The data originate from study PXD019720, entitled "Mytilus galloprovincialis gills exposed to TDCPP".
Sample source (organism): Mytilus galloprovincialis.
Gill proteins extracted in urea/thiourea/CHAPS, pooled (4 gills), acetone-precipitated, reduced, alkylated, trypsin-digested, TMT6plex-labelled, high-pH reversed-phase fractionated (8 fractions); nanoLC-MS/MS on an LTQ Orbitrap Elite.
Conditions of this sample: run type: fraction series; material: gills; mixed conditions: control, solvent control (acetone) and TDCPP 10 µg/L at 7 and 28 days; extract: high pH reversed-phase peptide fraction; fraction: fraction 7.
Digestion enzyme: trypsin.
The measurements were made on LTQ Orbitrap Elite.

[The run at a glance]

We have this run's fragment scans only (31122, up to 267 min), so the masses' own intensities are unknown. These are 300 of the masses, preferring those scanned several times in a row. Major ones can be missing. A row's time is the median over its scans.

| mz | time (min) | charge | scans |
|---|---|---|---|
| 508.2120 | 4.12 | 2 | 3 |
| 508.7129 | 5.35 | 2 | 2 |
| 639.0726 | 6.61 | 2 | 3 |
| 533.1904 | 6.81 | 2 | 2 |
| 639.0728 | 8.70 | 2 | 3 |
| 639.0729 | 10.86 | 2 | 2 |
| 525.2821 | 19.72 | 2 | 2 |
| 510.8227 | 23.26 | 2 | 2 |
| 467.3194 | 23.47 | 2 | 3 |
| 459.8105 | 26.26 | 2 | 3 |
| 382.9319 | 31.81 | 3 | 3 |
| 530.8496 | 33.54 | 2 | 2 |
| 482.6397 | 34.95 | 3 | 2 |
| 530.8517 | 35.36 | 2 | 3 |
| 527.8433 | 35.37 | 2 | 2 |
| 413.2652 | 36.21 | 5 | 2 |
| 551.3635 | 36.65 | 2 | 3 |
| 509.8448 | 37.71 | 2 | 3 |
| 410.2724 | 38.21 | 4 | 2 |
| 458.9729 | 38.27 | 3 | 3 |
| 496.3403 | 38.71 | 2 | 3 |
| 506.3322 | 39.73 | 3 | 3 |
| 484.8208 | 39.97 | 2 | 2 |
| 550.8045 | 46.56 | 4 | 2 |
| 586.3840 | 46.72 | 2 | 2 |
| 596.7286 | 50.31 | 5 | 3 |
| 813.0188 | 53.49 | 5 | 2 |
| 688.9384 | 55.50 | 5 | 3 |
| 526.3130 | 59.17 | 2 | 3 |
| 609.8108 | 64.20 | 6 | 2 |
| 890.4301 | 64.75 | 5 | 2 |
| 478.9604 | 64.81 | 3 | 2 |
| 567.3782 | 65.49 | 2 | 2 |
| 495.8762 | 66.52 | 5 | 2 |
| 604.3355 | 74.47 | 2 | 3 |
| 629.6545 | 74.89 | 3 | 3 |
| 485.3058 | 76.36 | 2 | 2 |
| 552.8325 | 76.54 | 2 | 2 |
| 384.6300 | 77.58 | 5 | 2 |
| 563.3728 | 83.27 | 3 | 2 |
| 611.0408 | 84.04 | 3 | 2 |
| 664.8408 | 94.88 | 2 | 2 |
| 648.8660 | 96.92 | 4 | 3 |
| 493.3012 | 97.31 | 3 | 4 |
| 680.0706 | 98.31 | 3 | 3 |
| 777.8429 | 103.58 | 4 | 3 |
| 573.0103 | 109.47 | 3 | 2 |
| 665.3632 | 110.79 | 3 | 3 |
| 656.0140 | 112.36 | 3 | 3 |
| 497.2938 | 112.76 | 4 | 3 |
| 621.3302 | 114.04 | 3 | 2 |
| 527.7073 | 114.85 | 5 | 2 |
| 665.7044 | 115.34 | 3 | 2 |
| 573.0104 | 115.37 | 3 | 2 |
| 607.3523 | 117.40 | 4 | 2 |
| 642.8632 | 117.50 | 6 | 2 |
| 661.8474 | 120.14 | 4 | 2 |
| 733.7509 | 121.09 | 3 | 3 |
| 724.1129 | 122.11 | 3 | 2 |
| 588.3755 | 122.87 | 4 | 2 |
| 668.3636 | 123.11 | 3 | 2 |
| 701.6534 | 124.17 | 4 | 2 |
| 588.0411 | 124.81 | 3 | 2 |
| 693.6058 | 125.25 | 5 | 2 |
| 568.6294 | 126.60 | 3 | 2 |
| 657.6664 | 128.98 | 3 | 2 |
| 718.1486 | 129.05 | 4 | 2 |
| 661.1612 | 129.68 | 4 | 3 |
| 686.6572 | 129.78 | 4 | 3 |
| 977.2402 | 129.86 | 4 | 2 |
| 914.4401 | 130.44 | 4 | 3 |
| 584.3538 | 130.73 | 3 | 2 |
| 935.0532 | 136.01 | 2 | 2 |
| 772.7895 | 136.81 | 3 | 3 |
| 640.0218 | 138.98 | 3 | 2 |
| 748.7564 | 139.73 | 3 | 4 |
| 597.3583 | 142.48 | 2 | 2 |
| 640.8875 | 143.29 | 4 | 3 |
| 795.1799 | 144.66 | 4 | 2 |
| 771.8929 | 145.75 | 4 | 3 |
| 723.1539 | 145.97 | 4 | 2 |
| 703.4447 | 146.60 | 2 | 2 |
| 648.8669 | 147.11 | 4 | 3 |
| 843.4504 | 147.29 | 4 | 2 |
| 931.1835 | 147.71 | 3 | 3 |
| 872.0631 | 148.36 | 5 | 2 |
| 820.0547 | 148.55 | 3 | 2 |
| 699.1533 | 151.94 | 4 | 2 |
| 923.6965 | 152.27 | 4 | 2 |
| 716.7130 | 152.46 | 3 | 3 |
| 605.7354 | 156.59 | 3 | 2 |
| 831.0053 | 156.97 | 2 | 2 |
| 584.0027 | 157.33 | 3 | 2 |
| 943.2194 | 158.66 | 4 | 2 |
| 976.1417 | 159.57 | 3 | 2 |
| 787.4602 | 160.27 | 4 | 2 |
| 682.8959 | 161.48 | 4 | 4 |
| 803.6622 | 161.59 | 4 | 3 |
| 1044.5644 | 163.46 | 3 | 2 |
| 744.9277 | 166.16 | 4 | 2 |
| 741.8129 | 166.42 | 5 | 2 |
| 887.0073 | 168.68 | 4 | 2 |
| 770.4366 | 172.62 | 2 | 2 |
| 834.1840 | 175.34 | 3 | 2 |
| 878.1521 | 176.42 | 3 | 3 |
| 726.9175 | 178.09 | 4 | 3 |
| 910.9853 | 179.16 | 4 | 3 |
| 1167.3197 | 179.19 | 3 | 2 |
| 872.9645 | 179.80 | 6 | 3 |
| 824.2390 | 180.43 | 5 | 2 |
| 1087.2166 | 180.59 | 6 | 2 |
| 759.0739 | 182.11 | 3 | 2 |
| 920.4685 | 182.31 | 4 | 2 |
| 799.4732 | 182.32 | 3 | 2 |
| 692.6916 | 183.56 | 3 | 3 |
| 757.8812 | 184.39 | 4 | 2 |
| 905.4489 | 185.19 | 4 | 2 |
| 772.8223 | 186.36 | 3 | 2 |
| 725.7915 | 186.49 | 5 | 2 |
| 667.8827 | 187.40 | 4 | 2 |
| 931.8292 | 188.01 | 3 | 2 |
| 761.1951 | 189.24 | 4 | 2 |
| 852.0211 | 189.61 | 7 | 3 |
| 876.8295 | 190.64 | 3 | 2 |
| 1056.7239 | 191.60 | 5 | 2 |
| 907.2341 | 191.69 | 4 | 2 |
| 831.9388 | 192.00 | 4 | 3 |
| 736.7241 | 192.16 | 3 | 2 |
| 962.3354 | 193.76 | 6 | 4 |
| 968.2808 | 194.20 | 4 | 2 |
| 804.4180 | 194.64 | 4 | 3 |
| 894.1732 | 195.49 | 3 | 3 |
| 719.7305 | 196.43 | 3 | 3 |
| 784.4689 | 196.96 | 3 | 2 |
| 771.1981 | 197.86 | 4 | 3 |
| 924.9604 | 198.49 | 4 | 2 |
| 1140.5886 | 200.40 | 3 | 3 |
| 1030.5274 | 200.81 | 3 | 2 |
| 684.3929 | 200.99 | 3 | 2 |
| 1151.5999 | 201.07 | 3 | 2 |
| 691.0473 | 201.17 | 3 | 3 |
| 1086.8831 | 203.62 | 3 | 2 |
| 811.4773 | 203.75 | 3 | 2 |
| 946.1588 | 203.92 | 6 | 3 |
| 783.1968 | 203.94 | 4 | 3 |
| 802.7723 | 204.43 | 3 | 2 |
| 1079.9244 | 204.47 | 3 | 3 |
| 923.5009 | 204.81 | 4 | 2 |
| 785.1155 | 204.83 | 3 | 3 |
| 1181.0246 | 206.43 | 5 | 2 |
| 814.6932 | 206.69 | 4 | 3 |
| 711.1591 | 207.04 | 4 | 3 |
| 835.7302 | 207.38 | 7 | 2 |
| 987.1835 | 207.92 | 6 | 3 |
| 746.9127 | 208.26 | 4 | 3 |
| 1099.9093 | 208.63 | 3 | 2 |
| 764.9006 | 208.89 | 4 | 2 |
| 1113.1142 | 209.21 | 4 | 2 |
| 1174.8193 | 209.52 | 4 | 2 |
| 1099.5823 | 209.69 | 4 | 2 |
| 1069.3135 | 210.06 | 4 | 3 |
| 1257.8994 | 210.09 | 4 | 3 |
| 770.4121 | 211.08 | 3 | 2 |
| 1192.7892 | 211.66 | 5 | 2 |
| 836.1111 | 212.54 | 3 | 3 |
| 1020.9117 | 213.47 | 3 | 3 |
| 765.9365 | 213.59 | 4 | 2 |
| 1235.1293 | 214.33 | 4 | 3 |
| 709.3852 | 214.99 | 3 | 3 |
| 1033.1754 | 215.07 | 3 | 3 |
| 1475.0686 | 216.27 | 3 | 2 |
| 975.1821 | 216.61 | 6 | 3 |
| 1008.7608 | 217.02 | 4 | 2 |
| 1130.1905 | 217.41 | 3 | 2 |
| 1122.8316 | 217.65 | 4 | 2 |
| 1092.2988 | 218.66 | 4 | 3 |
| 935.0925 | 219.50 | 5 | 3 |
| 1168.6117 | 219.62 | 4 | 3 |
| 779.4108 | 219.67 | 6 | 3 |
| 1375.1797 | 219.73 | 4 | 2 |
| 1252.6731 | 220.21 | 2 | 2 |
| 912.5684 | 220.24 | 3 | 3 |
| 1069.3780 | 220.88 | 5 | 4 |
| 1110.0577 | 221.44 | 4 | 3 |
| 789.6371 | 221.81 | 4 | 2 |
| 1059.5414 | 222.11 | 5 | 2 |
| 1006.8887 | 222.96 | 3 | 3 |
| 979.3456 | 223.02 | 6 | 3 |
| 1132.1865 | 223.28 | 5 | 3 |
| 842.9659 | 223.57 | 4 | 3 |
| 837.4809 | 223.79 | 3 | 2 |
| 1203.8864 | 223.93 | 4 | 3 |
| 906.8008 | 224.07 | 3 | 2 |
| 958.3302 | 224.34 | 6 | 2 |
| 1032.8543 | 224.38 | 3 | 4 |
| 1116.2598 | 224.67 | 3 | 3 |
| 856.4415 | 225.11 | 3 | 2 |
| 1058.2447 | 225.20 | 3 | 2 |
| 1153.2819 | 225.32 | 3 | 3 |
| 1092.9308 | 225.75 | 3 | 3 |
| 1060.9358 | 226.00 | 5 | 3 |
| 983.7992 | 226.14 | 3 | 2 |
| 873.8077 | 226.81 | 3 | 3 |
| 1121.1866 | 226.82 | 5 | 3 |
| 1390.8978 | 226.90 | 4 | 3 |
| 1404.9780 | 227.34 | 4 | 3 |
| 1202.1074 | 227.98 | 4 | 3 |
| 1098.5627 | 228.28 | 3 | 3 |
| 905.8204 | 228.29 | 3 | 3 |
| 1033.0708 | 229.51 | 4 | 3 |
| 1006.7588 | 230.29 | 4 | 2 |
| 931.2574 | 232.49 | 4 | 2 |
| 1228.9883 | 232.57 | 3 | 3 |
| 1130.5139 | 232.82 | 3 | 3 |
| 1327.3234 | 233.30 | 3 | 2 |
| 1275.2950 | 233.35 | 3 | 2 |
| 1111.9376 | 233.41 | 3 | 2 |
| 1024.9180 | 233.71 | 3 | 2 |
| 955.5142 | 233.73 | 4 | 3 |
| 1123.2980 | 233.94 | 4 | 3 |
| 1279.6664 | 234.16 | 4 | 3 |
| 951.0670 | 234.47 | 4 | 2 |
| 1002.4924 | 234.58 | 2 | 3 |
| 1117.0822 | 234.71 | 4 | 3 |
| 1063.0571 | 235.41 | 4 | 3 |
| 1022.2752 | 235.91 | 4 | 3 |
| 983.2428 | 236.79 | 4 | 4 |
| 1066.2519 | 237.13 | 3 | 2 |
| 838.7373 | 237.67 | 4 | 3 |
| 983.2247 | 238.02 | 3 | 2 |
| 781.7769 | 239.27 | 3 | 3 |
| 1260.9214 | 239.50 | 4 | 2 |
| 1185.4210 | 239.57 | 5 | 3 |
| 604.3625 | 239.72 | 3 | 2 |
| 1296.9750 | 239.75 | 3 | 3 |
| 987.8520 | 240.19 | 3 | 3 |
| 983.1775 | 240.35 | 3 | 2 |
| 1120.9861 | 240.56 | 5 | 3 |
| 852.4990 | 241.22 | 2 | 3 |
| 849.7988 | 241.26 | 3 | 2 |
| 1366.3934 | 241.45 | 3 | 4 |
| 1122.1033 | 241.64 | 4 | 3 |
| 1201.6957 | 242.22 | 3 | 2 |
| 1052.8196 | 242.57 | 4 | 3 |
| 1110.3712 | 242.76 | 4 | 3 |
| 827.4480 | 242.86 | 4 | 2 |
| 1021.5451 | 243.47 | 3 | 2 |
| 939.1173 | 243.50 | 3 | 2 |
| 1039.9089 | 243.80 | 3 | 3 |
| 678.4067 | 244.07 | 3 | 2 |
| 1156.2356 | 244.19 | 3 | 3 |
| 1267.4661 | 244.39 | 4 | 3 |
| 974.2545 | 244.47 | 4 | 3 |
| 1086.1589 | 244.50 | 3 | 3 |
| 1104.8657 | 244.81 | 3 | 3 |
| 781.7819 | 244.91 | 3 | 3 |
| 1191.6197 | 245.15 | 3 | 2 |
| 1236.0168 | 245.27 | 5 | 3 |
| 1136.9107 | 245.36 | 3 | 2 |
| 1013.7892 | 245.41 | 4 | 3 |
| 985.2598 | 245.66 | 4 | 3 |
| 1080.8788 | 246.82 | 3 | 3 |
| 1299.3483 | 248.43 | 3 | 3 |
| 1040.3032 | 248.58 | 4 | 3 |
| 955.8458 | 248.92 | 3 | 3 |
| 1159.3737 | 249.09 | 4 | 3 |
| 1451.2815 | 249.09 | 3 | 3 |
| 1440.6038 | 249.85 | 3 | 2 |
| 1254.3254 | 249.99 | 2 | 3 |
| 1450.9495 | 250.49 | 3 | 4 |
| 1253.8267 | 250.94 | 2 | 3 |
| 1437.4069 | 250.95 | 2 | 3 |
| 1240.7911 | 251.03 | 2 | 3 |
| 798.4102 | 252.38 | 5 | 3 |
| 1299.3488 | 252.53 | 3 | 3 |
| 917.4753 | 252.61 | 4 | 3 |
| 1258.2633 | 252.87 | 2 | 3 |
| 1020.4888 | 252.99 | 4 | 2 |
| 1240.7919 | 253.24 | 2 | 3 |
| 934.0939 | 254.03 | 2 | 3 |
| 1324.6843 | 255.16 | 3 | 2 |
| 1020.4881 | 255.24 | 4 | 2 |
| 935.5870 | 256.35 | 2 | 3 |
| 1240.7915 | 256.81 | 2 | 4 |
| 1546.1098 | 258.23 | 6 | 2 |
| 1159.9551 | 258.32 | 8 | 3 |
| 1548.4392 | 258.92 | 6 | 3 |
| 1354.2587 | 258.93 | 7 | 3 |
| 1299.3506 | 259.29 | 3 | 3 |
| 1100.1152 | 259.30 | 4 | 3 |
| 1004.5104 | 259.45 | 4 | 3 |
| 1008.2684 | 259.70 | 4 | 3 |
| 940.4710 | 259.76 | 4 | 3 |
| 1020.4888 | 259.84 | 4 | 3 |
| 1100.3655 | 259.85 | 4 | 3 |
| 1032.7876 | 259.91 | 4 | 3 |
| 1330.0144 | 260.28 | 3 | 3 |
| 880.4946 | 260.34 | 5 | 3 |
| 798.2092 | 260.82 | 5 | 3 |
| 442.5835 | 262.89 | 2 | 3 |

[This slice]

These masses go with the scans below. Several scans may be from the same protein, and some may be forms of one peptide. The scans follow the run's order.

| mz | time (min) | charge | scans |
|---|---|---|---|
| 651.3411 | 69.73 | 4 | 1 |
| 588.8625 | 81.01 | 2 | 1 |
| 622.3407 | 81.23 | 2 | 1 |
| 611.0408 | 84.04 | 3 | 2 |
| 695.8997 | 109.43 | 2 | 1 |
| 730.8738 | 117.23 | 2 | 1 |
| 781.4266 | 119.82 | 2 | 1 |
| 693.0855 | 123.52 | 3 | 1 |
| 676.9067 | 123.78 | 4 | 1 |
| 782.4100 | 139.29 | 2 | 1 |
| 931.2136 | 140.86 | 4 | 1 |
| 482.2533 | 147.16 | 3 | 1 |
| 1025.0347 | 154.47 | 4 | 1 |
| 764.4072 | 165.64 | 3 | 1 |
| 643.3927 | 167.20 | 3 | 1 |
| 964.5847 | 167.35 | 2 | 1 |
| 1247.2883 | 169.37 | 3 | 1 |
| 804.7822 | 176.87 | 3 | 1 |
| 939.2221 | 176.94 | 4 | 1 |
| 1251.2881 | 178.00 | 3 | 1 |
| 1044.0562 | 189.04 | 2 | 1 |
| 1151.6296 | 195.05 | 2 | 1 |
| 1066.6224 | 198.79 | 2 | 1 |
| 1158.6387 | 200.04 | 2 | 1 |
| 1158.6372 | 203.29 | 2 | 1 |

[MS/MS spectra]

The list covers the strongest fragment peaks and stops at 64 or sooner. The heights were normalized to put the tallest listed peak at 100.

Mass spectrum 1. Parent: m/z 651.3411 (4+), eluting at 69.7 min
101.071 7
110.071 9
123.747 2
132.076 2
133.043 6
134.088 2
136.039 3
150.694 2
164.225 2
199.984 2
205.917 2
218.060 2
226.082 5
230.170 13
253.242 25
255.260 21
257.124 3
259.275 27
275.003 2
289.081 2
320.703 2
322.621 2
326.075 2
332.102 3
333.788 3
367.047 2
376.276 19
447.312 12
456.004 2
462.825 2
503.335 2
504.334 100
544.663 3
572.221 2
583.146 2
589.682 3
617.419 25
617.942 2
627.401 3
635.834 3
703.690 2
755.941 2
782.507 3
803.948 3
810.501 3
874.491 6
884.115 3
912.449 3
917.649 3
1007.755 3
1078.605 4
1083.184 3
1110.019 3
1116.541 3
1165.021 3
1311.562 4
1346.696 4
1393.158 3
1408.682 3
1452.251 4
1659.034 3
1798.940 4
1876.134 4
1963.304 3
Peptide call: (tmt)-M(ox)REIVHMQAGQC(cam)GNQIGAK(tmt)
Estimated confidence: 0.85
Other candidates: n/a
Source protein: a variant or close relative of Tubulin beta chain (MGAL_10B065237, A0A8B6EYF6)
Marked peaks:
504.334 y3
617.419 y4
376.276 y1
230.170 intact tag
447.312 y2
110.071 immonium H
101.071 immonium Q
133.043 immonium C(cam)
1078.605 b7-CH4SO
635.834 b8++
332.102 int. C(cam)GN
810.501 b5-CH4SO
257.124 int. QAG
218.060 int. C(cam)G

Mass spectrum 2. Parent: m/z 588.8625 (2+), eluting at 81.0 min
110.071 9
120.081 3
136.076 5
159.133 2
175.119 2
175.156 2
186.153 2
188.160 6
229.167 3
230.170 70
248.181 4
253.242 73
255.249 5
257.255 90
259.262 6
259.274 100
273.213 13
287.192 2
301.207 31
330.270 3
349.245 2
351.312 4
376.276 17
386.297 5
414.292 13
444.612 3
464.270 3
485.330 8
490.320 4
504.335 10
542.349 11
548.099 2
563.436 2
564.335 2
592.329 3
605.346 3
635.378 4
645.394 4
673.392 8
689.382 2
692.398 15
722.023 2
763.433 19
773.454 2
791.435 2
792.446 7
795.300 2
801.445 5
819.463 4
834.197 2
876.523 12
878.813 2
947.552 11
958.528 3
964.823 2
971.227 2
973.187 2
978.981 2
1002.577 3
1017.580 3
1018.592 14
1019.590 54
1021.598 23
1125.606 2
Peptide call: (tmt)-AIAGMQK(tmt)
Estimated confidence: 0.99
Other candidates: n/a
Source protein: Heat shock 70 kDa protein 12A (MGAL_10B064929, A0A8B6EAZ3)
Marked peaks:
230.170 intact tag
301.207 b1
763.433 y5
376.276 y1
692.398 y4
414.292 b2
273.213 a1
876.523 y6
542.349 b4
504.335 y2
673.392 b5
485.330 b3
801.445 b6
386.297 a2
635.378 y3
645.394 a5
773.454 a6

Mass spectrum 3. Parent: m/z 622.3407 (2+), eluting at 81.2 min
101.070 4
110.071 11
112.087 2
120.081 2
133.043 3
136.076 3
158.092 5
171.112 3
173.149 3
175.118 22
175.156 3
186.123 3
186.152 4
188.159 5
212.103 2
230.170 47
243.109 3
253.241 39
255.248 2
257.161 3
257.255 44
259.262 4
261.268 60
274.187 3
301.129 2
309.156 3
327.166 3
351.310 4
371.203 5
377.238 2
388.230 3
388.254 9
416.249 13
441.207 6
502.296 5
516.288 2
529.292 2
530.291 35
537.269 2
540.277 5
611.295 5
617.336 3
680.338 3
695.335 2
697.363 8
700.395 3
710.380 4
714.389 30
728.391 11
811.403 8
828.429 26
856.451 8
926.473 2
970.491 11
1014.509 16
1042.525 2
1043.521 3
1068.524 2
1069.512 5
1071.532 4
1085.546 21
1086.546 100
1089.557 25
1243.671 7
Peptide call: (tmt)-WNPTQNVR
Estimated confidence: 0.99
Other candidates: n/a
Source protein: Ubiquitin-conjugating enzyme E2 R (MGAL_10B037154, A0A8B6ED43)
Marked peaks:
230.170 intact tag
530.291 b2
714.389 y6
828.429 y7
175.118 y1
416.249 b1
970.491 b6
728.391 b4
388.254 a1
811.403 y7-NH3
856.451 b5
697.363 y6-NH3
1243.671 p
441.207 int. NPTQ
158.092 y1-NH3
502.296 a2
371.203 y3-NH3
540.277 int. PTQNV
710.380 b4-H2O
101.070 immonium Q
257.161 y2-NH3
309.156 int. PTQ-H2O
700.395 a4
274.187 y2
327.166 int. PTQ
617.336 y5
388.230 y3
516.288 y4
112.087 immonium R-NH3

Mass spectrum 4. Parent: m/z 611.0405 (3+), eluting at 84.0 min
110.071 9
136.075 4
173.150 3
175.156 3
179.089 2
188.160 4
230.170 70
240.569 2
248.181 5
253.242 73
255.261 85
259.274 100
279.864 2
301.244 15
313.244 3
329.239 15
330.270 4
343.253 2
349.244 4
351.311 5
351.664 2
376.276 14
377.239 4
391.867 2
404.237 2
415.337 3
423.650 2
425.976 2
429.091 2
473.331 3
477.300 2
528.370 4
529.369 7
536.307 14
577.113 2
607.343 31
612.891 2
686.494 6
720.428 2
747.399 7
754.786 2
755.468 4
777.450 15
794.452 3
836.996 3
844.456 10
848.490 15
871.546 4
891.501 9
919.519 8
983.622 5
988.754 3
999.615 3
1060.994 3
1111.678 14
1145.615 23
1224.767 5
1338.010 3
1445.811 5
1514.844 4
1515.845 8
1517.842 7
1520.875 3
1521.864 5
Peptide call: (tmt)-VK(tmt)PEAAGIAC(cam)K(tmt)
Estimated confidence: 0.99
Other candidates: n/a
Source protein: Uncharacterized protein (MGAL_10B005064, A0A8B6BUP0)
Marked peaks:
230.170 intact tag
607.343 y3
1145.615 y9
329.239 b1
777.450 y5
301.244 a1
848.490 y6
1111.678 b7
376.276 y1
536.307 y2
919.519 y7
686.494 b2
1224.767 b8
983.622 b5
612.891 b8++
720.428 y4

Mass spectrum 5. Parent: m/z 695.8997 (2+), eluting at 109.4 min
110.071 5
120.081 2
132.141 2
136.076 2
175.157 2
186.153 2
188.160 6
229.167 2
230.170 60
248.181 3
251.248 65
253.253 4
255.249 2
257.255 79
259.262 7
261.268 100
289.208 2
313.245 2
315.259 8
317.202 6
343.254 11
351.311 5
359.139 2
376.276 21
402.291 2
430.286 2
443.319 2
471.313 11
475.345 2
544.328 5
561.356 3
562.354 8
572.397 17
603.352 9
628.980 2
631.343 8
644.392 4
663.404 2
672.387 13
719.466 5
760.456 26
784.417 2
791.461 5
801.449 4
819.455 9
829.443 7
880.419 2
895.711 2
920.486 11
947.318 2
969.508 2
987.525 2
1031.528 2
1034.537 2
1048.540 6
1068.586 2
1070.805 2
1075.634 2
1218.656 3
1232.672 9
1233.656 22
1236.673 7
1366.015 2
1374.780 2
Peptide call: (tmt)-IQC(cam)PTWK(tmt)
Estimated confidence: 0.99
Other candidates: n/a
Source protein: Heat shock 70 kDa protein 12A (MGAL_10B064929, A0A8B6EAZ3)
Marked peaks:
230.170 intact tag
760.456 y4
376.276 y1
343.254 b1
920.486 y5
471.313 b2
603.352 a3
631.343 b3
562.354 y2
315.259 a1
829.443 b5
1048.540 y6
801.449 a5
663.404 y3
443.319 a2
359.139 int. C(cam)PT

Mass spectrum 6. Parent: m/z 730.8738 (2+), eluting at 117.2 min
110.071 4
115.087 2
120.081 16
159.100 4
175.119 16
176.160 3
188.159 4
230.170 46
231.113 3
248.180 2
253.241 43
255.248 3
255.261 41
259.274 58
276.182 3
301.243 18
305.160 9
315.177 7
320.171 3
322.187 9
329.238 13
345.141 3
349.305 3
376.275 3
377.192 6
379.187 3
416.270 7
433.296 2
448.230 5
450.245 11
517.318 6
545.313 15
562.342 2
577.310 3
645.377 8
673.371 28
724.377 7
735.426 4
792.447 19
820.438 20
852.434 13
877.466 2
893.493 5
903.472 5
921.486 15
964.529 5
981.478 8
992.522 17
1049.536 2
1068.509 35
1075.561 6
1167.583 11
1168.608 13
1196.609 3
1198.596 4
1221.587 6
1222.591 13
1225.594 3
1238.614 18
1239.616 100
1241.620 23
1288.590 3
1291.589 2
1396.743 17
Peptide call: (tmt)-VSEQFTAM(ox)FR
Estimated confidence: 0.99
Other candidates: n/a
Source protein: Tubulin beta chain (MGAL_10B065237, A0A8B6EYF6)
Marked peaks:
230.170 intact tag
1068.509 y9-CH4SO
673.371 b4
820.438 b5
792.447 a5
301.243 a1
992.522 b7
175.119 y1
120.081 immonium F
545.313 b3
921.486 b6
329.238 b1
852.434 y7-CH4SO
305.160 y2-NH3
322.187 y2
645.377 a4
981.478 y8-CH4SO
416.270 b2
724.377 y6-CH4SO
1075.561 b8-CH4SO
517.318 a3
893.493 a6
964.529 a7
903.472 b6-H2O
577.310 y5-CH4SO
345.141 int. SEQ

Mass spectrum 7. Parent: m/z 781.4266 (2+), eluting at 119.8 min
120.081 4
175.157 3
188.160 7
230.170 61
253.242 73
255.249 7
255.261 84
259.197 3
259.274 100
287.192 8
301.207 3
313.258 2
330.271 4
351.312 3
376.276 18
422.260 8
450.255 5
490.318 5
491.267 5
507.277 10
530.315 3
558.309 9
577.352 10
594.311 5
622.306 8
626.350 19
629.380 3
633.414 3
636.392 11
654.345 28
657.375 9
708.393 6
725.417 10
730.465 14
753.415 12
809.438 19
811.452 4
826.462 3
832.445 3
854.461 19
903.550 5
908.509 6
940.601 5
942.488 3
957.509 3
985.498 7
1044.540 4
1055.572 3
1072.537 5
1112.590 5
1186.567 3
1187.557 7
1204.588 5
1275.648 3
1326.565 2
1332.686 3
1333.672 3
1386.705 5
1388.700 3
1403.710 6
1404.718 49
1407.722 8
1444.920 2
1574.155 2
Peptide call: (tmt)-GYGFVTMSNK(tmt)
Estimated confidence: 0.99
Other candidates: n/a
Source protein: RRM domain-containing protein (MGAL_10B021786, A0A8B6DGQ5)
Marked peaks:
230.170 intact tag
654.345 b4
854.461 b6
809.438 y5
626.350 a4
376.276 y1
753.415 b5
577.352 y3
507.277 b3
725.417 a5
422.260 a2
287.192 b1
985.498 b7
908.509 y6
708.393 y4
1112.590 y8
1072.537 b8
490.318 y2
450.255 b2
120.081 immonium F
1044.540 a8
259.197 a1
957.509 a7
1055.572 y7
1275.648 y9
826.462 a6
1186.567 b9
Probable second peptide in the scan: (tmt)-SSSMPLPSGLK(tmt), 2+, precursor 781.46. Ions: b3 491.267, b4 622.306, y4 633.414, y5 730.465, b6 832.445, y7 940.601

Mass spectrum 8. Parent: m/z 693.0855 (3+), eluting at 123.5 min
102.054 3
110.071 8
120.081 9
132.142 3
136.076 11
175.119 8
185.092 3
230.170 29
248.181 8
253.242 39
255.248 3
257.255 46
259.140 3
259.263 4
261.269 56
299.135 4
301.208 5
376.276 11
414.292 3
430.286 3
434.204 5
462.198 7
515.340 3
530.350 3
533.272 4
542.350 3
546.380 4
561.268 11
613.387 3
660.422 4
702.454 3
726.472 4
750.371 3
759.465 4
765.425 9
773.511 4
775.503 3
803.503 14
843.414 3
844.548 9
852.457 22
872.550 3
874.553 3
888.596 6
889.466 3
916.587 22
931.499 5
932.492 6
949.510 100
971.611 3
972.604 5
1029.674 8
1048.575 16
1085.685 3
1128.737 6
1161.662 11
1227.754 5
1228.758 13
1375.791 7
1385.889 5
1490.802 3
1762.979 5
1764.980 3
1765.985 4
Peptide call: (tmt)-K(tmt)DTIIVPSGGYVITR
Estimated confidence: 0.99
Other candidates: n/a
Source protein: Uncharacterized protein (MGAL_10B039392, A0A8B6ENM9)
Marked peaks:
949.510 y9
230.170 intact tag
916.587 b4
852.457 y8
1048.575 y10
803.503 b3
1161.662 y11
136.076 immonium Y
561.268 int. PSGGYV
765.425 y7
175.119 y1
1029.674 b5
1375.791 y13
462.198 int. PSGGY
888.596 a4
1128.737 b6
932.492 y9-NH3
931.499 y9-H2O
299.135 int. PSGG
185.092 int. PS
775.503 a3
702.454 b2
515.340 b5++
259.140 y2-NH3

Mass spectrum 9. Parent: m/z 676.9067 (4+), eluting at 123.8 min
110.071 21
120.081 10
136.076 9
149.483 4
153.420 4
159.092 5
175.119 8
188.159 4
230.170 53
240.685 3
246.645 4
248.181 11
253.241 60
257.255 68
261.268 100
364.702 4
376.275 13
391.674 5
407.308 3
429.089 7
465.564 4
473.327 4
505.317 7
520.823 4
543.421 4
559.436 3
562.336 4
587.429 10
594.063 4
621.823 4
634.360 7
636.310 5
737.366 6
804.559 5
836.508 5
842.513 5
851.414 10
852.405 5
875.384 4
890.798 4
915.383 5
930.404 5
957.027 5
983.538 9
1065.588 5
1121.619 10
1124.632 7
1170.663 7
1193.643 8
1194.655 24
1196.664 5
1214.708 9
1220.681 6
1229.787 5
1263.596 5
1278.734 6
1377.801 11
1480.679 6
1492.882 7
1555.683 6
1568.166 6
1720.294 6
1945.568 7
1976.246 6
Peptide call: (tmt)-K(tmt)PSSDQLIVTWK(tmt)EEK(tmt)
Estimated confidence: 0.90
Other candidates: n/a
Source protein: Protein FAM91A1 (MGAL_10B019021, A0A8B6C1B5)
Marked peaks:
230.170 intact tag
376.275 y1
1377.801 y7
587.429 b1
1214.708 b7
505.317 y2
634.360 y3
1278.734 y6
159.092 immonium W
559.436 a1

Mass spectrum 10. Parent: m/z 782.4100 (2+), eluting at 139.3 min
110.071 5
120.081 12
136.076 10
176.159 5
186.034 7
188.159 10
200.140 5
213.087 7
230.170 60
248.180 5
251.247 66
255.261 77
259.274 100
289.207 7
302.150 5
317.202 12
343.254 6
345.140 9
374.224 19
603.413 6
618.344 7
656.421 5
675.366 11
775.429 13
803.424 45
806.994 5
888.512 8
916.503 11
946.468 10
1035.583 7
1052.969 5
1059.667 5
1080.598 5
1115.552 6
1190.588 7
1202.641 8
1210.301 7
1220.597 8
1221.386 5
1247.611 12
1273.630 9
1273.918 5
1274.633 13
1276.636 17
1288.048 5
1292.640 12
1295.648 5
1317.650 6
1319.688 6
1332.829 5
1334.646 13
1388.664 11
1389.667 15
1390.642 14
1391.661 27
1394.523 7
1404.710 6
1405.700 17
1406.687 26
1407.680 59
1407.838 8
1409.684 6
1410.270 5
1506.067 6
Peptide call: (tmt)-SGPFGQLFRPDN
Estimated confidence: 0.50
Other candidates: (tmt)-SGPFGQIFRPDN, probability 0.50
Source protein: Tubulin beta chain (MGAL_10B065237, A0A8B6EYF6)
Marked peaks under the best match:
230.170 intact tag
803.424 b6
374.224 b2
775.429 a6
120.081 immonium F
1247.611 y11
317.202 b1
675.366 b5
916.503 b7
946.468 y8
345.140 y3
1202.641 b9-NH3
888.512 a7
1190.588 y10
289.207 a1
618.344 b4

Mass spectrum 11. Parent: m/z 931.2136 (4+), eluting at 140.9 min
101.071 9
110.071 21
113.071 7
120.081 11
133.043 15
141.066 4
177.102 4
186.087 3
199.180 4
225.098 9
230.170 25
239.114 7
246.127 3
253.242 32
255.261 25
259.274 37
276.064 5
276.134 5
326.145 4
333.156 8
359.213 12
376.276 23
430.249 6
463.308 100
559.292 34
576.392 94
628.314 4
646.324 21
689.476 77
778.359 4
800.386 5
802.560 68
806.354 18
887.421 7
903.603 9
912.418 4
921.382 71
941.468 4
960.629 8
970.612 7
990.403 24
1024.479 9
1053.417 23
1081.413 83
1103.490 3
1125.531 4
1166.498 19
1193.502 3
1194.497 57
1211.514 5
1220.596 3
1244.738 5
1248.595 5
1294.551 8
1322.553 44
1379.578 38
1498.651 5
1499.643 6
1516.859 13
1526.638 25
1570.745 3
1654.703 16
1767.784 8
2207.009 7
Peptide call: (tmt)-EAESC(cam)DC(cam)LQGFQLTHSIGGGTGS(-h2o)GMGTLIIGK(tmt)
Estimated confidence: 0.50
Other candidates: (tmt)-EAESC(cam)DC(cam)LQGFQLTHSIGGGTGSGMGT(-h2o)LIIGK(tmt), probability 0.15; (tmt)-EAESC(cam)DC(cam)LQGFQLTHSIGGGT(-h2o)GSGMGTLIIGK(tmt), probability 0.10; (tmt)-EAESC(cam)DC(cam)LQGFQLTHS(-h2o)IGGGTGSGMGTLIIGK(tmt), probability 0.05
Source protein: a variant or close relative of Tubulin beta chain (MGAL_10B065237, A0A8B6EYF6), if the peptide is right
Marked peaks under the best match:
1081.413 b7
921.382 b6
1194.497 b8
1322.553 b9
1379.578 b10
559.292 b3
230.170 intact tag
1526.638 b11
1053.417 a7
376.276 y1
646.324 b4
110.071 immonium H
1166.498 a8
806.354 b5
1654.703 b12
133.043 immonium C(cam)
359.213 b1
120.081 immonium F
101.071 immonium Q
225.098 int. HS
333.156 int. QGF
1767.784 b13
239.114 int. TH
1499.643 a11 isotope
430.249 b2
276.064 int. C(cam)D
276.134 int. FQ
1498.651 a11
628.314 b4-H2O
326.145 int. THS
778.359 a5
186.087 int. QG

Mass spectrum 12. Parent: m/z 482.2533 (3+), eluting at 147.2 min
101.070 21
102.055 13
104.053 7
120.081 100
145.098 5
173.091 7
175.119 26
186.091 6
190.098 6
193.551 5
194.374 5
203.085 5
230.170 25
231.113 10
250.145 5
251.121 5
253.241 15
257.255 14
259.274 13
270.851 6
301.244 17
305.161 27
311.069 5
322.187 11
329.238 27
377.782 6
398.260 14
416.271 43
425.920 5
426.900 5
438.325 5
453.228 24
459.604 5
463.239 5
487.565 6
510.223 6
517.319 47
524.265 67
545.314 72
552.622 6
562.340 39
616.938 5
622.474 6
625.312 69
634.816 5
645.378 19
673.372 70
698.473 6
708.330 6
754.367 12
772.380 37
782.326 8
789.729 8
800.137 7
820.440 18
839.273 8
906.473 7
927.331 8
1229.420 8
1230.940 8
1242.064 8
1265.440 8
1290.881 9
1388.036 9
Compared with scan 6, the neutral mass is about 15.99 Da lighter. The peaks in common include that scan's b1, b2, b3, b4, b5, y1 and y2.
Peptide call: (tmt)-VSEQFTAMFR
Estimated confidence: 0.99
Other candidates: n/a
Source protein: Tubulin beta chain (MGAL_10B065237, A0A8B6EYF6)
Marked peaks:
120.081 immonium F
545.314 b3
673.372 b4
625.312 y5
524.265 y4
517.319 a3
416.271 b2
772.380 y6
329.238 b1
305.161 y2-NH3
175.119 y1
230.170 intact tag
453.228 y3
101.070 immonium Q
645.378 a4
820.440 b5
301.244 a1
398.260 b2-H2O
102.055 immonium E
754.367 y6-H2O
322.187 y2
104.053 immonium M
173.091 int. TA
203.085 int. AM
145.098 int. TA-CO

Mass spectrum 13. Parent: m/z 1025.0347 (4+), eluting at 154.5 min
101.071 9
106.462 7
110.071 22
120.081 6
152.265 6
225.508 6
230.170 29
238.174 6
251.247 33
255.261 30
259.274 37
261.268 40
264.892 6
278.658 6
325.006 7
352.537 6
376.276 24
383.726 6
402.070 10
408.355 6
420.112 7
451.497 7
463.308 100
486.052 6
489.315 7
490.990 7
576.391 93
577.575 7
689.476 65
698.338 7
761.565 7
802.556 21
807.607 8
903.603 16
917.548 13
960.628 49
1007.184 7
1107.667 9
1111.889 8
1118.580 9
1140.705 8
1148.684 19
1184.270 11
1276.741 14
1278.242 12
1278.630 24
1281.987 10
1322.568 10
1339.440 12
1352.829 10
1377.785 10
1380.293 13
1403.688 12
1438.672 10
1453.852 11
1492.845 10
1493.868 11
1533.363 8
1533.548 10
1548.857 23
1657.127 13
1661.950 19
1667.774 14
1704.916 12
Peptide call: (tmt)-K(tmt)EAESC(cam)DC(cam)VQGFQLTHSLGGGTGAGMGTLLISK(tmt)
Estimated confidence: 0.90
Other candidates: n/a
Source protein: a variant or close relative of Tubulin beta chain (MGAL_10B065237, A0A8B6EYF6)
Marked peaks:
463.308 y2
576.391 y3
689.476 y4
960.628 y7
230.170 intact tag
1278.630 b7
376.276 y1
1548.857 y15
110.071 immonium H
802.556 y5
1661.950 y16
1148.684 y9
903.603 y6
1276.741 y11
1377.785 y12
1438.672 b8
101.071 immonium Q
120.081 immonium F

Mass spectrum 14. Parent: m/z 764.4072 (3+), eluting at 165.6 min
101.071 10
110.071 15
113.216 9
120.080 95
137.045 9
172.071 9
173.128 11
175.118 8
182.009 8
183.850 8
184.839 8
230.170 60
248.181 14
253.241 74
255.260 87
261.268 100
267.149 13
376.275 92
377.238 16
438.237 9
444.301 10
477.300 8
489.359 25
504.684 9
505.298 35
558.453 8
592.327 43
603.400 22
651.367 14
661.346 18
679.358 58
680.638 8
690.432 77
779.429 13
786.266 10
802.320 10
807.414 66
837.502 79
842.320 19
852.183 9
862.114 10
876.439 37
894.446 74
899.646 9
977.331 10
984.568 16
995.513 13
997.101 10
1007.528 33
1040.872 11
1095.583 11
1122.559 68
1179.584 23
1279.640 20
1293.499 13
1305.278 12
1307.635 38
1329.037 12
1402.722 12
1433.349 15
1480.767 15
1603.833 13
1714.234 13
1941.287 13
Peptide call: (tmt)-FQSSQSLDGQFFSNIK(tmt)
Estimated confidence: 0.99
Other candidates: n/a
Source protein: Uncharacterized protein (MGAL_10B039392, A0A8B6ENM9)
Marked peaks:
120.080 immonium F
376.275 y1
837.502 y5
690.432 y4
894.446 b6
1122.559 b8
807.414 b5
230.170 intact tag
679.358 b4
592.327 b3
1307.635 b10
876.439 b6-H2O
505.298 b2
1007.528 b7
489.359 y2
1179.584 b9
603.400 y3
1279.640 a10
661.346 b4-H2O
377.238 b1
984.568 y6
651.367 a4
101.071 immonium Q
477.300 a2

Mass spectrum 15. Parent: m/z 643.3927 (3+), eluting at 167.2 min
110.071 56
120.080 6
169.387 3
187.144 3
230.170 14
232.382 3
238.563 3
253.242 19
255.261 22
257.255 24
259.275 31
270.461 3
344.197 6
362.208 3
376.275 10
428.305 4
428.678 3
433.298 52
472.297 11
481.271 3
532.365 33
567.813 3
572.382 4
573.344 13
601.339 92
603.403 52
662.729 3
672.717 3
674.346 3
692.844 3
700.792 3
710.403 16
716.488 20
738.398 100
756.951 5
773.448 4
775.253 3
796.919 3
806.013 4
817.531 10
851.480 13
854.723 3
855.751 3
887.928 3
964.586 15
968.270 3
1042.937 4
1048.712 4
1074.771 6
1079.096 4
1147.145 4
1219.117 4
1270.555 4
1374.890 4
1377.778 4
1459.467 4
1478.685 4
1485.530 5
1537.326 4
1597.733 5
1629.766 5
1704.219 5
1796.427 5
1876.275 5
Peptide call: (tmt)-IEEHILFTIAVGK(tmt)
Estimated confidence: 0.99
Other candidates: n/a
Source protein: Uncharacterized protein (MGAL_10B083169, A0A8B6CU91)
Marked peaks:
738.398 b4
601.339 b3
110.071 immonium H
603.403 y4
433.298 y2
532.365 y3
716.488 y5
710.403 a4
964.586 p++
230.170 intact tag
851.480 b5
573.344 a3
472.297 b2
376.275 y1
817.531 y6
120.080 immonium F
344.197 int. LFT-H2O
362.208 int. LFT

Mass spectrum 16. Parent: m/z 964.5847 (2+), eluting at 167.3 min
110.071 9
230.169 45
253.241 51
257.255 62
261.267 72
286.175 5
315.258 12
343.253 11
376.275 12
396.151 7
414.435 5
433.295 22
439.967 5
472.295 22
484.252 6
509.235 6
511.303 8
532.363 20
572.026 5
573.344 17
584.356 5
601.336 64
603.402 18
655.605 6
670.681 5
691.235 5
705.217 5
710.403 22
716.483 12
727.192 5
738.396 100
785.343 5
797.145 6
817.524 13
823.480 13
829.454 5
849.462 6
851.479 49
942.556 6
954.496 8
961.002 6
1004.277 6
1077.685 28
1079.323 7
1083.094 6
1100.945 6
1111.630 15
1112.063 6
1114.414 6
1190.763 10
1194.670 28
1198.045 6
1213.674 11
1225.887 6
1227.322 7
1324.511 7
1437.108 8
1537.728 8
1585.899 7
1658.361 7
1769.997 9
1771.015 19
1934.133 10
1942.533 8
Same neutral mass as scan 15, in a different charge state and at about the same time. Shared peaks include scan 15's b4, b5, y1, y2, y3, y4, y5 and y6.
Peptide call: (tmt)-IEEHILFTIAVGK(tmt)
Estimated confidence: 0.99
Other candidates: n/a
Source protein: Uncharacterized protein (MGAL_10B083169, A0A8B6CU91)
Marked peaks:
738.396 b4
601.336 b3
851.479 b5
230.169 intact tag
1194.670 b8-H2O
1077.685 y8
710.403 a4
433.295 y2
472.295 b2
532.363 y3
603.402 y4
573.344 a3
1111.630 b7
823.480 a5
817.524 y6
376.275 y1
315.258 a1
716.483 y5
343.253 b1
1190.763 y9
110.071 immonium H
511.303 int. HILF
396.151 int. EEH
1585.899 y12
509.235 int. EEHI
286.175 int. TIA

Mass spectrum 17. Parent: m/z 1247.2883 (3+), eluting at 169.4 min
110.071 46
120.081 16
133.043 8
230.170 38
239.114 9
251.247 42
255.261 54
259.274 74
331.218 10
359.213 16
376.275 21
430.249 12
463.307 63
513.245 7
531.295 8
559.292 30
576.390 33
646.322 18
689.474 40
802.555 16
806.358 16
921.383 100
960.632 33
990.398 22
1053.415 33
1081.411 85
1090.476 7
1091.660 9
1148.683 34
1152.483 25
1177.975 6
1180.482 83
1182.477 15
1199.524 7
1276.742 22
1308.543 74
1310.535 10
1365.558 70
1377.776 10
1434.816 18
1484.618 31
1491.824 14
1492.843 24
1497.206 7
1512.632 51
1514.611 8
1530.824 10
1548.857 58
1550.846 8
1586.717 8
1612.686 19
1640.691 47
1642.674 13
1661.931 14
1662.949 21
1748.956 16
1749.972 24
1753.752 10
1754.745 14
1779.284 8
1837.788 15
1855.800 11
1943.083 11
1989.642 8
Against scan 13, the neutral mass is about 357.27 Da lighter. Shared peaks include that scan's y4, y5, y7, y9, y11, y12, y15 and y16. Shifted by that mass: that scan's b7 to 921.383 (b6 here), b8 to 1081.411 (b7 here).
Peptide call: (tmt)-EAESC(cam)DC(cam)VQGFQLTHSLGGGTGAGMGTLLISK(tmt)
Estimated confidence: 0.99
Other candidates: n/a
Source protein: a variant or close relative of Tubulin beta chain (MGAL_10B065237, A0A8B6EYF6)
Marked peaks:
921.383 b6
1081.411 b7
1180.482 b8
1308.543 b9
1365.558 b10
463.307 y2
1548.857 y15
1512.632 b11
1640.691 b12
110.071 immonium H
689.474 y4
230.170 intact tag
1148.683 y9
1053.415 a7
960.632 y7
576.390 y3
559.292 b3
1152.483 a8
1749.972 y17 isotope
1276.742 y11
1662.949 y16 isotope
376.275 y1
1612.686 a12
1434.816 y13
646.322 b4
806.358 b5
120.081 immonium F
359.213 b1
1748.956 y17
802.555 y5
1837.788 b14-NH3
1754.745 b13 isotope
1661.931 y16
1491.824 y14
430.249 b2
331.218 a1
1753.752 b13
1377.776 y12
1530.824 y15-H2O
1091.660 y8
239.114 int. TH
531.295 a3
133.043 immonium C(cam)

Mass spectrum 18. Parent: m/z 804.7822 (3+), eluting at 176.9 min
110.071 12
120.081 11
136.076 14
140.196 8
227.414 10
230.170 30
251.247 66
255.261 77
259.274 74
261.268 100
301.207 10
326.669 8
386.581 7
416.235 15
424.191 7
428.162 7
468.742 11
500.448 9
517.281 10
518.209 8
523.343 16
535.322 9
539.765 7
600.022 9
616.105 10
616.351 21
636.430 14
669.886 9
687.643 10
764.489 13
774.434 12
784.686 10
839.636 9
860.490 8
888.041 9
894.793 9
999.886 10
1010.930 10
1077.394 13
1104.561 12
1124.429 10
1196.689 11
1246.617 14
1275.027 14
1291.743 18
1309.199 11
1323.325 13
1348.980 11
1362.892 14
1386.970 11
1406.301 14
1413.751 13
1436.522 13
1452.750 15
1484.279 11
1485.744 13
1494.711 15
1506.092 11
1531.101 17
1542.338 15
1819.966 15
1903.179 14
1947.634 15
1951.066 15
Peptide call: (tmt)-ADTVWYRPTTLDQLFK(tmt)
Estimated confidence: 0.90
Other candidates: n/a
Source protein: Xanthine dehydrogenase/oxidase (MGAL_10B071806, A0A8B6E8Z4)
Marked peaks:
230.170 intact tag
616.351 b4
1291.743 y9
523.343 y2
416.235 b2
136.076 immonium Y
636.430 y3
764.489 y4
1104.561 b7-NH3
120.081 immonium F
301.207 b1
517.281 b3

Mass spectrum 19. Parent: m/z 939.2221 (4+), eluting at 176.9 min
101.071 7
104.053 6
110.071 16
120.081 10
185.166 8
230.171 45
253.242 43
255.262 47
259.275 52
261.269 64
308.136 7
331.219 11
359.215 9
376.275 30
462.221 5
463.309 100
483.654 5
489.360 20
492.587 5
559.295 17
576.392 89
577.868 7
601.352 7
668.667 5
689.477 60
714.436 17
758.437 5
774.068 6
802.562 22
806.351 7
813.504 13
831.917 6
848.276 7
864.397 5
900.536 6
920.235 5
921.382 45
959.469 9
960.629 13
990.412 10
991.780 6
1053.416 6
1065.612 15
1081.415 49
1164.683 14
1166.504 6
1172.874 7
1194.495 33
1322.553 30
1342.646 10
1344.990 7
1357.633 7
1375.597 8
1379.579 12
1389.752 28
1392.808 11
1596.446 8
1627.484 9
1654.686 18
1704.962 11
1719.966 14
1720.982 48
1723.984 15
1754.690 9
Peptide call: (tmt)-EAESC(cam)DC(cam)LQGFQLTHSLGGGTGAGMGTLLISK(tmt)
Estimated confidence: 0.90
Other candidates: n/a
Source protein: a variant or close relative of Tubulin beta chain (MGAL_10B065237, A0A8B6EYF6)
Marked peaks:
463.309 y2
576.392 y3
689.477 y4
1081.415 b7
921.382 b6
230.171 intact tag
1194.495 b8
1322.553 b9
376.275 y1
802.562 y5
559.295 b3
110.071 immonium H
960.629 y7
1379.579 b10
331.219 a1
120.081 immonium F
359.215 b1
806.351 b5
101.071 immonium Q
1166.504 a8
1053.416 a7
104.053 immonium M
831.917 y30++++

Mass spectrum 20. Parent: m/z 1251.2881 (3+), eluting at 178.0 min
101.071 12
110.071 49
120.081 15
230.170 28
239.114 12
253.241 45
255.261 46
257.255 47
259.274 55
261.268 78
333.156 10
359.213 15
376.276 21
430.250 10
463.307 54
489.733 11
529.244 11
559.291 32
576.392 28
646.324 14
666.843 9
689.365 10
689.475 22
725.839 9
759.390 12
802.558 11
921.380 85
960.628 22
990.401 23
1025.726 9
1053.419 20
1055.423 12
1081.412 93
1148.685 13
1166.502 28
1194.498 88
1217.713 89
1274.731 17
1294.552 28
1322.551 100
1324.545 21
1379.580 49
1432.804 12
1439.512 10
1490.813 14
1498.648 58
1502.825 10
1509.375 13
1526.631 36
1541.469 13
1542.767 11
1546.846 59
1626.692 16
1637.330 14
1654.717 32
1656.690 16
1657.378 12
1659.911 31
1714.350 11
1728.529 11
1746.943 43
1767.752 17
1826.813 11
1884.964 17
Peptide call: (tmt)-EAESC(cam)DC(cam)LQGFQLTHSLGGGTGS(-h2o)GMGTLLISK(tmt)
Estimated confidence: 0.90
Other candidates: n/a
Source protein: Tubulin beta chain (MGAL_10B065237, A0A8B6EYF6)
Marked peaks:
1322.551 b9
1081.412 b7
1217.713 y10
1194.498 b8
921.380 b6
1546.846 y15
1498.648 a11
463.307 y2
1379.580 b10
110.071 immonium H
1526.631 b11
1654.717 b12
559.291 b3
230.170 intact tag
576.392 y3
1166.502 a8
1294.552 a9
689.475 y4
960.628 y7
376.276 y1
1053.419 a7
1274.731 y11
120.081 immonium F
359.213 b1
646.324 b4
1148.685 y9
1432.804 y13
101.071 immonium Q
239.114 int. TH
802.558 y5
333.156 int. QGF
430.250 b2

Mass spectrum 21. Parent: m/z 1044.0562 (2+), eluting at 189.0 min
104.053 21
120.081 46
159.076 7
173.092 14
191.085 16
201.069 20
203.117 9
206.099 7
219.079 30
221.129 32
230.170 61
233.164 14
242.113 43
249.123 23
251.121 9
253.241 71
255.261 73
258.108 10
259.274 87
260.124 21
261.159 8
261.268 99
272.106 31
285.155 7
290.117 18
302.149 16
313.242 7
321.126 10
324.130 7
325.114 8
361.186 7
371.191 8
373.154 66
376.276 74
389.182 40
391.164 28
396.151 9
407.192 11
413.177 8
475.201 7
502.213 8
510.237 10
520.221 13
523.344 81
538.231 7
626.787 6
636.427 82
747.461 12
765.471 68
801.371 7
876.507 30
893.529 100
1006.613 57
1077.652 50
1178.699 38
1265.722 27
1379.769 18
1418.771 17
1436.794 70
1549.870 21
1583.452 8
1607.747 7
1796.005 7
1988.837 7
Peptide call: MSATFIGNSTAIQELFK(tmt)
Estimated confidence: 0.50
Other candidates: MSATFIGNSTAIQEIFK(tmt), probability 0.50
Source protein: Tubulin beta chain (MGAL_10B065237, A0A8B6EYF6)
Marked peaks under the best match:
893.529 y5
636.427 y3
523.344 y2
376.276 y1
1436.794 y11
765.471 y4
373.154 b4-H2O
230.170 intact tag
1006.613 y6
1077.652 y7
120.081 immonium F
242.113 int. SAT-H2O
1178.699 y8
221.129 int. TF-CO
272.106 b3-H2O
876.507 y5-NH3
219.079 b2
391.164 b4
1265.722 y9
249.123 int. TF
104.053 immonium M
1549.870 y12
260.124 int. SAT
201.069 b2-H2O
290.117 b3
1379.769 y10
1418.771 y11-H2O
191.085 a2
233.164 int. FI-CO
173.092 int. AT
520.221 b5-H2O
747.461 y4-H2O
407.192 int. SATF
510.237 a5
258.108 int. QE
261.159 int. FI
371.191 int. IQE
285.155 int. IGN
159.076 int. SA
538.231 b5

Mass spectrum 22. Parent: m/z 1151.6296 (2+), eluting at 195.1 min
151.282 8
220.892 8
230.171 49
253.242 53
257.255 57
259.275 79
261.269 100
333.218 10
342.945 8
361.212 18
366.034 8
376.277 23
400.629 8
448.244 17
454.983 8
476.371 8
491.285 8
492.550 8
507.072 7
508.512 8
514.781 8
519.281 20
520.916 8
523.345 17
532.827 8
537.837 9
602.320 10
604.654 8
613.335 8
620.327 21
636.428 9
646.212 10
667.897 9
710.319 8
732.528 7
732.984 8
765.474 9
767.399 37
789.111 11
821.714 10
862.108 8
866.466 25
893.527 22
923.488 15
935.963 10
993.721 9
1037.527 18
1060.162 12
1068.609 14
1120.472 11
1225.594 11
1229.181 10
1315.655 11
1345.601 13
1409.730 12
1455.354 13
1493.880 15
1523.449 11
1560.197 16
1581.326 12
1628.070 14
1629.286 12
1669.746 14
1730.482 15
Peptide call: (tmt)-MSATFVGNSTAIQELFK(tmt)
Estimated confidence: 0.99
Other candidates: n/a
Source protein: a variant or close relative of Tubulin beta chain (MGAL_10B065237, A0A8B6EYF6)
Marked peaks:
230.171 intact tag
767.399 b5
866.466 b6
376.277 y1
893.527 y5
620.327 b4
519.281 b3
1037.527 b8
361.212 b1
523.345 y2
448.244 b2
923.488 b7
1409.730 b12
1225.594 b10
333.218 a1
602.320 b4-H2O
765.474 y4
636.428 y3
491.285 a3

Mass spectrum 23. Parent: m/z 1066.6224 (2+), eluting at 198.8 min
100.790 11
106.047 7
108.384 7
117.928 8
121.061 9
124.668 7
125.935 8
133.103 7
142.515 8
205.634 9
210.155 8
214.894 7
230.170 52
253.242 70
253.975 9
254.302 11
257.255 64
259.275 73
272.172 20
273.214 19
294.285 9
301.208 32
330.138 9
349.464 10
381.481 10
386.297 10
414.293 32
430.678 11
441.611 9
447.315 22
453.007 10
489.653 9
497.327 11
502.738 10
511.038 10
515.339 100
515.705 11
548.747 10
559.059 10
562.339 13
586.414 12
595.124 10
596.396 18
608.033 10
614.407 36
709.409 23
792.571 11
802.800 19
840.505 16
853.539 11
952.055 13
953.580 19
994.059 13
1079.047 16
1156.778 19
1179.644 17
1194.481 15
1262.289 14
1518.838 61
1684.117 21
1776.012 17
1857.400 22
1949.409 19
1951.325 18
Peptide call: (tmt)-ALTVPELTQQIFDAK(tmt)
Estimated confidence: 0.99
Other candidates: n/a
Source protein: a variant or close relative of Tubulin beta chain (MGAL_10B065237, A0A8B6EYF6)
Marked peaks:
515.339 b3
1518.838 y11
230.170 intact tag
614.407 b4
414.293 b2
301.208 b1
709.409 y4
447.315 y2
953.580 b7
273.214 a1
596.396 b4-H2O
840.505 b6
562.339 y3
586.414 a4
497.327 b3-H2O
386.297 a2

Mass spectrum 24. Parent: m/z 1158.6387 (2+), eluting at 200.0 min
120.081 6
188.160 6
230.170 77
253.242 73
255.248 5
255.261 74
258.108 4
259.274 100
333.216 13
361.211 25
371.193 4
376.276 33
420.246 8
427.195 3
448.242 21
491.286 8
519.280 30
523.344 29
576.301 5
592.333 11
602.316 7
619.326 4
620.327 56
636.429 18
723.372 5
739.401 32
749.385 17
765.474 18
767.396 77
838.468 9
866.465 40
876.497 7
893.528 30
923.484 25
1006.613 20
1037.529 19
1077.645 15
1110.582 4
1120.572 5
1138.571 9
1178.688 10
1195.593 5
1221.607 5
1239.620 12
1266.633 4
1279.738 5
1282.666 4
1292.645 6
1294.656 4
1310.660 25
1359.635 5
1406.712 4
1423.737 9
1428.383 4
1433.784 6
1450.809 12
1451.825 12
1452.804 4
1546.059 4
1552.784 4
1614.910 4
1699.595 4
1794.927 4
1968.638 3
Peptide call: (tmt)-MSATFVGNTTAIQELFK(tmt)
Estimated confidence: 0.99
Other candidates: n/a
Source protein: a variant or close relative of Tubulin beta chain (MGAL_10B065237, A0A8B6EYF6)
Marked peaks:
230.170 intact tag
767.396 b5
620.327 b4
866.465 b6
376.276 y1
739.401 a5
519.280 b3
893.528 y5
523.344 y2
1310.660 b11
923.484 b7
361.211 b1
448.242 b2
1006.613 y6
1037.529 b8
636.429 y3
765.474 y4
749.385 b5-H2O
1077.645 y7
333.216 a1
1239.620 b10
1450.809 y11
592.333 a4
1178.688 y8
1423.737 b12
1138.571 b9
838.468 a6
491.286 a3
420.246 a2
602.316 b4-H2O
876.497 y5-NH3
120.081 immonium F
1292.645 b11-H2O
1433.784 y11-NH3
1279.738 y9
1221.607 b10-H2O
1120.572 b9-H2O
1110.582 a9
371.193 int. IQE
258.108 int. QE
1406.712 b12-NH3
1282.666 a11

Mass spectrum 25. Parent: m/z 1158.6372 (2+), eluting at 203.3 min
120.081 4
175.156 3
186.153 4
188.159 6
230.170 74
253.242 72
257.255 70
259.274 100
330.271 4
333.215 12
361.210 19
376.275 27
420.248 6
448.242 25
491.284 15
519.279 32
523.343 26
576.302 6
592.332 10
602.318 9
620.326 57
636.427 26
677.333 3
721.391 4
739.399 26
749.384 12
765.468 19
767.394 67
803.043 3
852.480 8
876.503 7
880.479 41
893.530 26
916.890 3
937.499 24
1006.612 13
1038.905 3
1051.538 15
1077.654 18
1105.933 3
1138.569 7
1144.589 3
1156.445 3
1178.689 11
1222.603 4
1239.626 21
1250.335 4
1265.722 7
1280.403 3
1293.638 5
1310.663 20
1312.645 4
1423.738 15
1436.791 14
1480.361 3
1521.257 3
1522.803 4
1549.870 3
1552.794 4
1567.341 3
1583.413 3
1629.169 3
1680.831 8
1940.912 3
Peptide call: (tmt)-MSATFIGNSTAIQELFK(tmt)
Estimated confidence: 0.50
Other candidates: (tmt)-MSATFIGNSTAIQEIFK(tmt), probability 0.50
Source protein: Tubulin beta chain (MGAL_10B065237, A0A8B6EYF6)
Marked peaks under the best match:
230.170 intact tag
767.394 b5
620.326 b4
880.479 b6
519.279 b3
376.275 y1
523.343 y2
893.530 y5
739.399 a5
636.427 y3
448.242 b2
937.499 b7
1239.626 b10
1310.663 b11
361.210 b1
765.468 y4
1077.654 y7
491.284 a3
1051.538 b8
1423.738 b12
1436.791 y11
1006.612 y6
749.384 b5-H2O
333.215 a1
1178.689 y8
592.332 a4
602.318 b4-H2O
1680.831 b14
852.480 a6
876.503 y5-NH3
1138.569 b9
1265.722 y9
420.248 a2
1293.638 b11-NH3
120.081 immonium F
1222.603 b10-NH3
1549.870 y12

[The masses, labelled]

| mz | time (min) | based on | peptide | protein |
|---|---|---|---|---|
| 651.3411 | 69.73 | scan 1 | (tmt)-M(ox)REIVHMQAGQC(cam)GNQIGAK(tmt) | a variant or close relative of Tubulin beta chain (A0A8B6EYF6) |
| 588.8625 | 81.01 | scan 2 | (tmt)-AIAGMQK(tmt) | Heat shock 70 kDa protein 12A (A0A8B6EAZ3) |
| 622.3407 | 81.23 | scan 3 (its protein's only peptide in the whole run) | (tmt)-WNPTQNVR | Ubiquitin-conjugating enzyme E2 R (A0A8B6ED43) (rests on one peptide) |
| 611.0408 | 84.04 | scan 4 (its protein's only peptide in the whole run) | (tmt)-VK(tmt)PEAAGIAC(cam)K(tmt) | Uncharacterized protein (A0A8B6BUP0) (rests on one peptide) |
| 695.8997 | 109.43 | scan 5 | (tmt)-IQC(cam)PTWK(tmt) | Heat shock 70 kDa protein 12A (A0A8B6EAZ3) |
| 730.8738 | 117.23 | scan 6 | (tmt)-VSEQFTAM(ox)FR | Tubulin beta chain (A0A8B6EYF6) |
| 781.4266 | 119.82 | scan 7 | (tmt)-GYGFVTMSNK(tmt) | RRM domain-containing protein (A0A8B6DGQ5) |
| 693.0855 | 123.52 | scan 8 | (tmt)-K(tmt)DTIIVPSGGYVITR | Uncharacterized protein (A0A8B6ENM9) |
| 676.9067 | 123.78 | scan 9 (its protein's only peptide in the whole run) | (tmt)-K(tmt)PSSDQLIVTWK(tmt)EEK(tmt) | Protein FAM91A1 (A0A8B6C1B5) (rests on one peptide) |
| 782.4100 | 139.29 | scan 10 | (tmt)-SGPFGQLFRPDN (I or L uncertain) | Tubulin beta chain (A0A8B6EYF6) |
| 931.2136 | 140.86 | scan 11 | (tmt)-EAESC(cam)DC(cam)LQGFQLTHSIGGGTGS(-h2o)GMGTLIIGK(tmt) (uncertain) | a variant or close relative of Tubulin beta chain (A0A8B6EYF6), if the peptide is right |
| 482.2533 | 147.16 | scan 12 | (tmt)-VSEQFTAMFR | Tubulin beta chain (A0A8B6EYF6) |
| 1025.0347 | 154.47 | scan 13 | (tmt)-K(tmt)EAESC(cam)DC(cam)VQGFQLTHSLGGGTGAGMGTLLISK(tmt) | a variant or close relative of Tubulin beta chain (A0A8B6EYF6) |
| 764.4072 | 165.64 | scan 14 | (tmt)-FQSSQSLDGQFFSNIK(tmt) | Uncharacterized protein (A0A8B6ENM9) |
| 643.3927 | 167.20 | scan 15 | (tmt)-IEEHILFTIAVGK(tmt) | Uncharacterized protein (A0A8B6CU91) |
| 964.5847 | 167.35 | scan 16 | (tmt)-IEEHILFTIAVGK(tmt) | Uncharacterized protein (A0A8B6CU91) |
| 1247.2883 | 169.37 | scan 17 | (tmt)-EAESC(cam)DC(cam)VQGFQLTHSLGGGTGAGMGTLLISK(tmt) | a variant or close relative of Tubulin beta chain (A0A8B6EYF6) |
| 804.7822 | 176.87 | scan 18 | (tmt)-ADTVWYRPTTLDQLFK(tmt) | Xanthine dehydrogenase/oxidase (A0A8B6E8Z4) |
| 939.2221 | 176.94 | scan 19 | (tmt)-EAESC(cam)DC(cam)LQGFQLTHSLGGGTGAGMGTLLISK(tmt) | a variant or close relative of Tubulin beta chain (A0A8B6EYF6) |
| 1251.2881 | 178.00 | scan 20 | (tmt)-EAESC(cam)DC(cam)LQGFQLTHSLGGGTGS(-h2o)GMGTLLISK(tmt) | Tubulin beta chain (A0A8B6EYF6) |
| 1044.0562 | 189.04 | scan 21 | MSATFIGNSTAIQELFK(tmt) (I or L uncertain) | Tubulin beta chain (A0A8B6EYF6) |
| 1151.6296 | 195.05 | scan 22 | (tmt)-MSATFVGNSTAIQELFK(tmt) | a variant or close relative of Tubulin beta chain (A0A8B6EYF6) |
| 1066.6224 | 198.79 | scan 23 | (tmt)-ALTVPELTQQIFDAK(tmt) | a variant or close relative of Tubulin beta chain (A0A8B6EYF6) |
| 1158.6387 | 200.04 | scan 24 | (tmt)-MSATFVGNTTAIQELFK(tmt) | a variant or close relative of Tubulin beta chain (A0A8B6EYF6) |
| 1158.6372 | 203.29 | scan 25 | (tmt)-MSATFIGNSTAIQELFK(tmt) (I or L uncertain) | Tubulin beta chain (A0A8B6EYF6) |

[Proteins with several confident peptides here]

- Scans 1, 6, 10, 12, 13, 17, 19, 20, 21, 22, 23, 24 and 25: 11 peptides of Tubulin beta chain (MGAL_10B065237, A0A8B6EYF6) or of its close relatives. Scan 11 may belong here too.
- Scans 2 and 5: 2 peptides of Heat shock 70 kDa protein 12A (MGAL_10B064929, A0A8B6EAZ3). These scans cover residues 46-52 and 228-234 of its 1678 residues.
- Scans 8 and 14: 2 peptides of Uncharacterized protein (MGAL_10B039392, A0A8B6ENM9). These scans cover residues 224-239 and 573-587 of its 718 residues.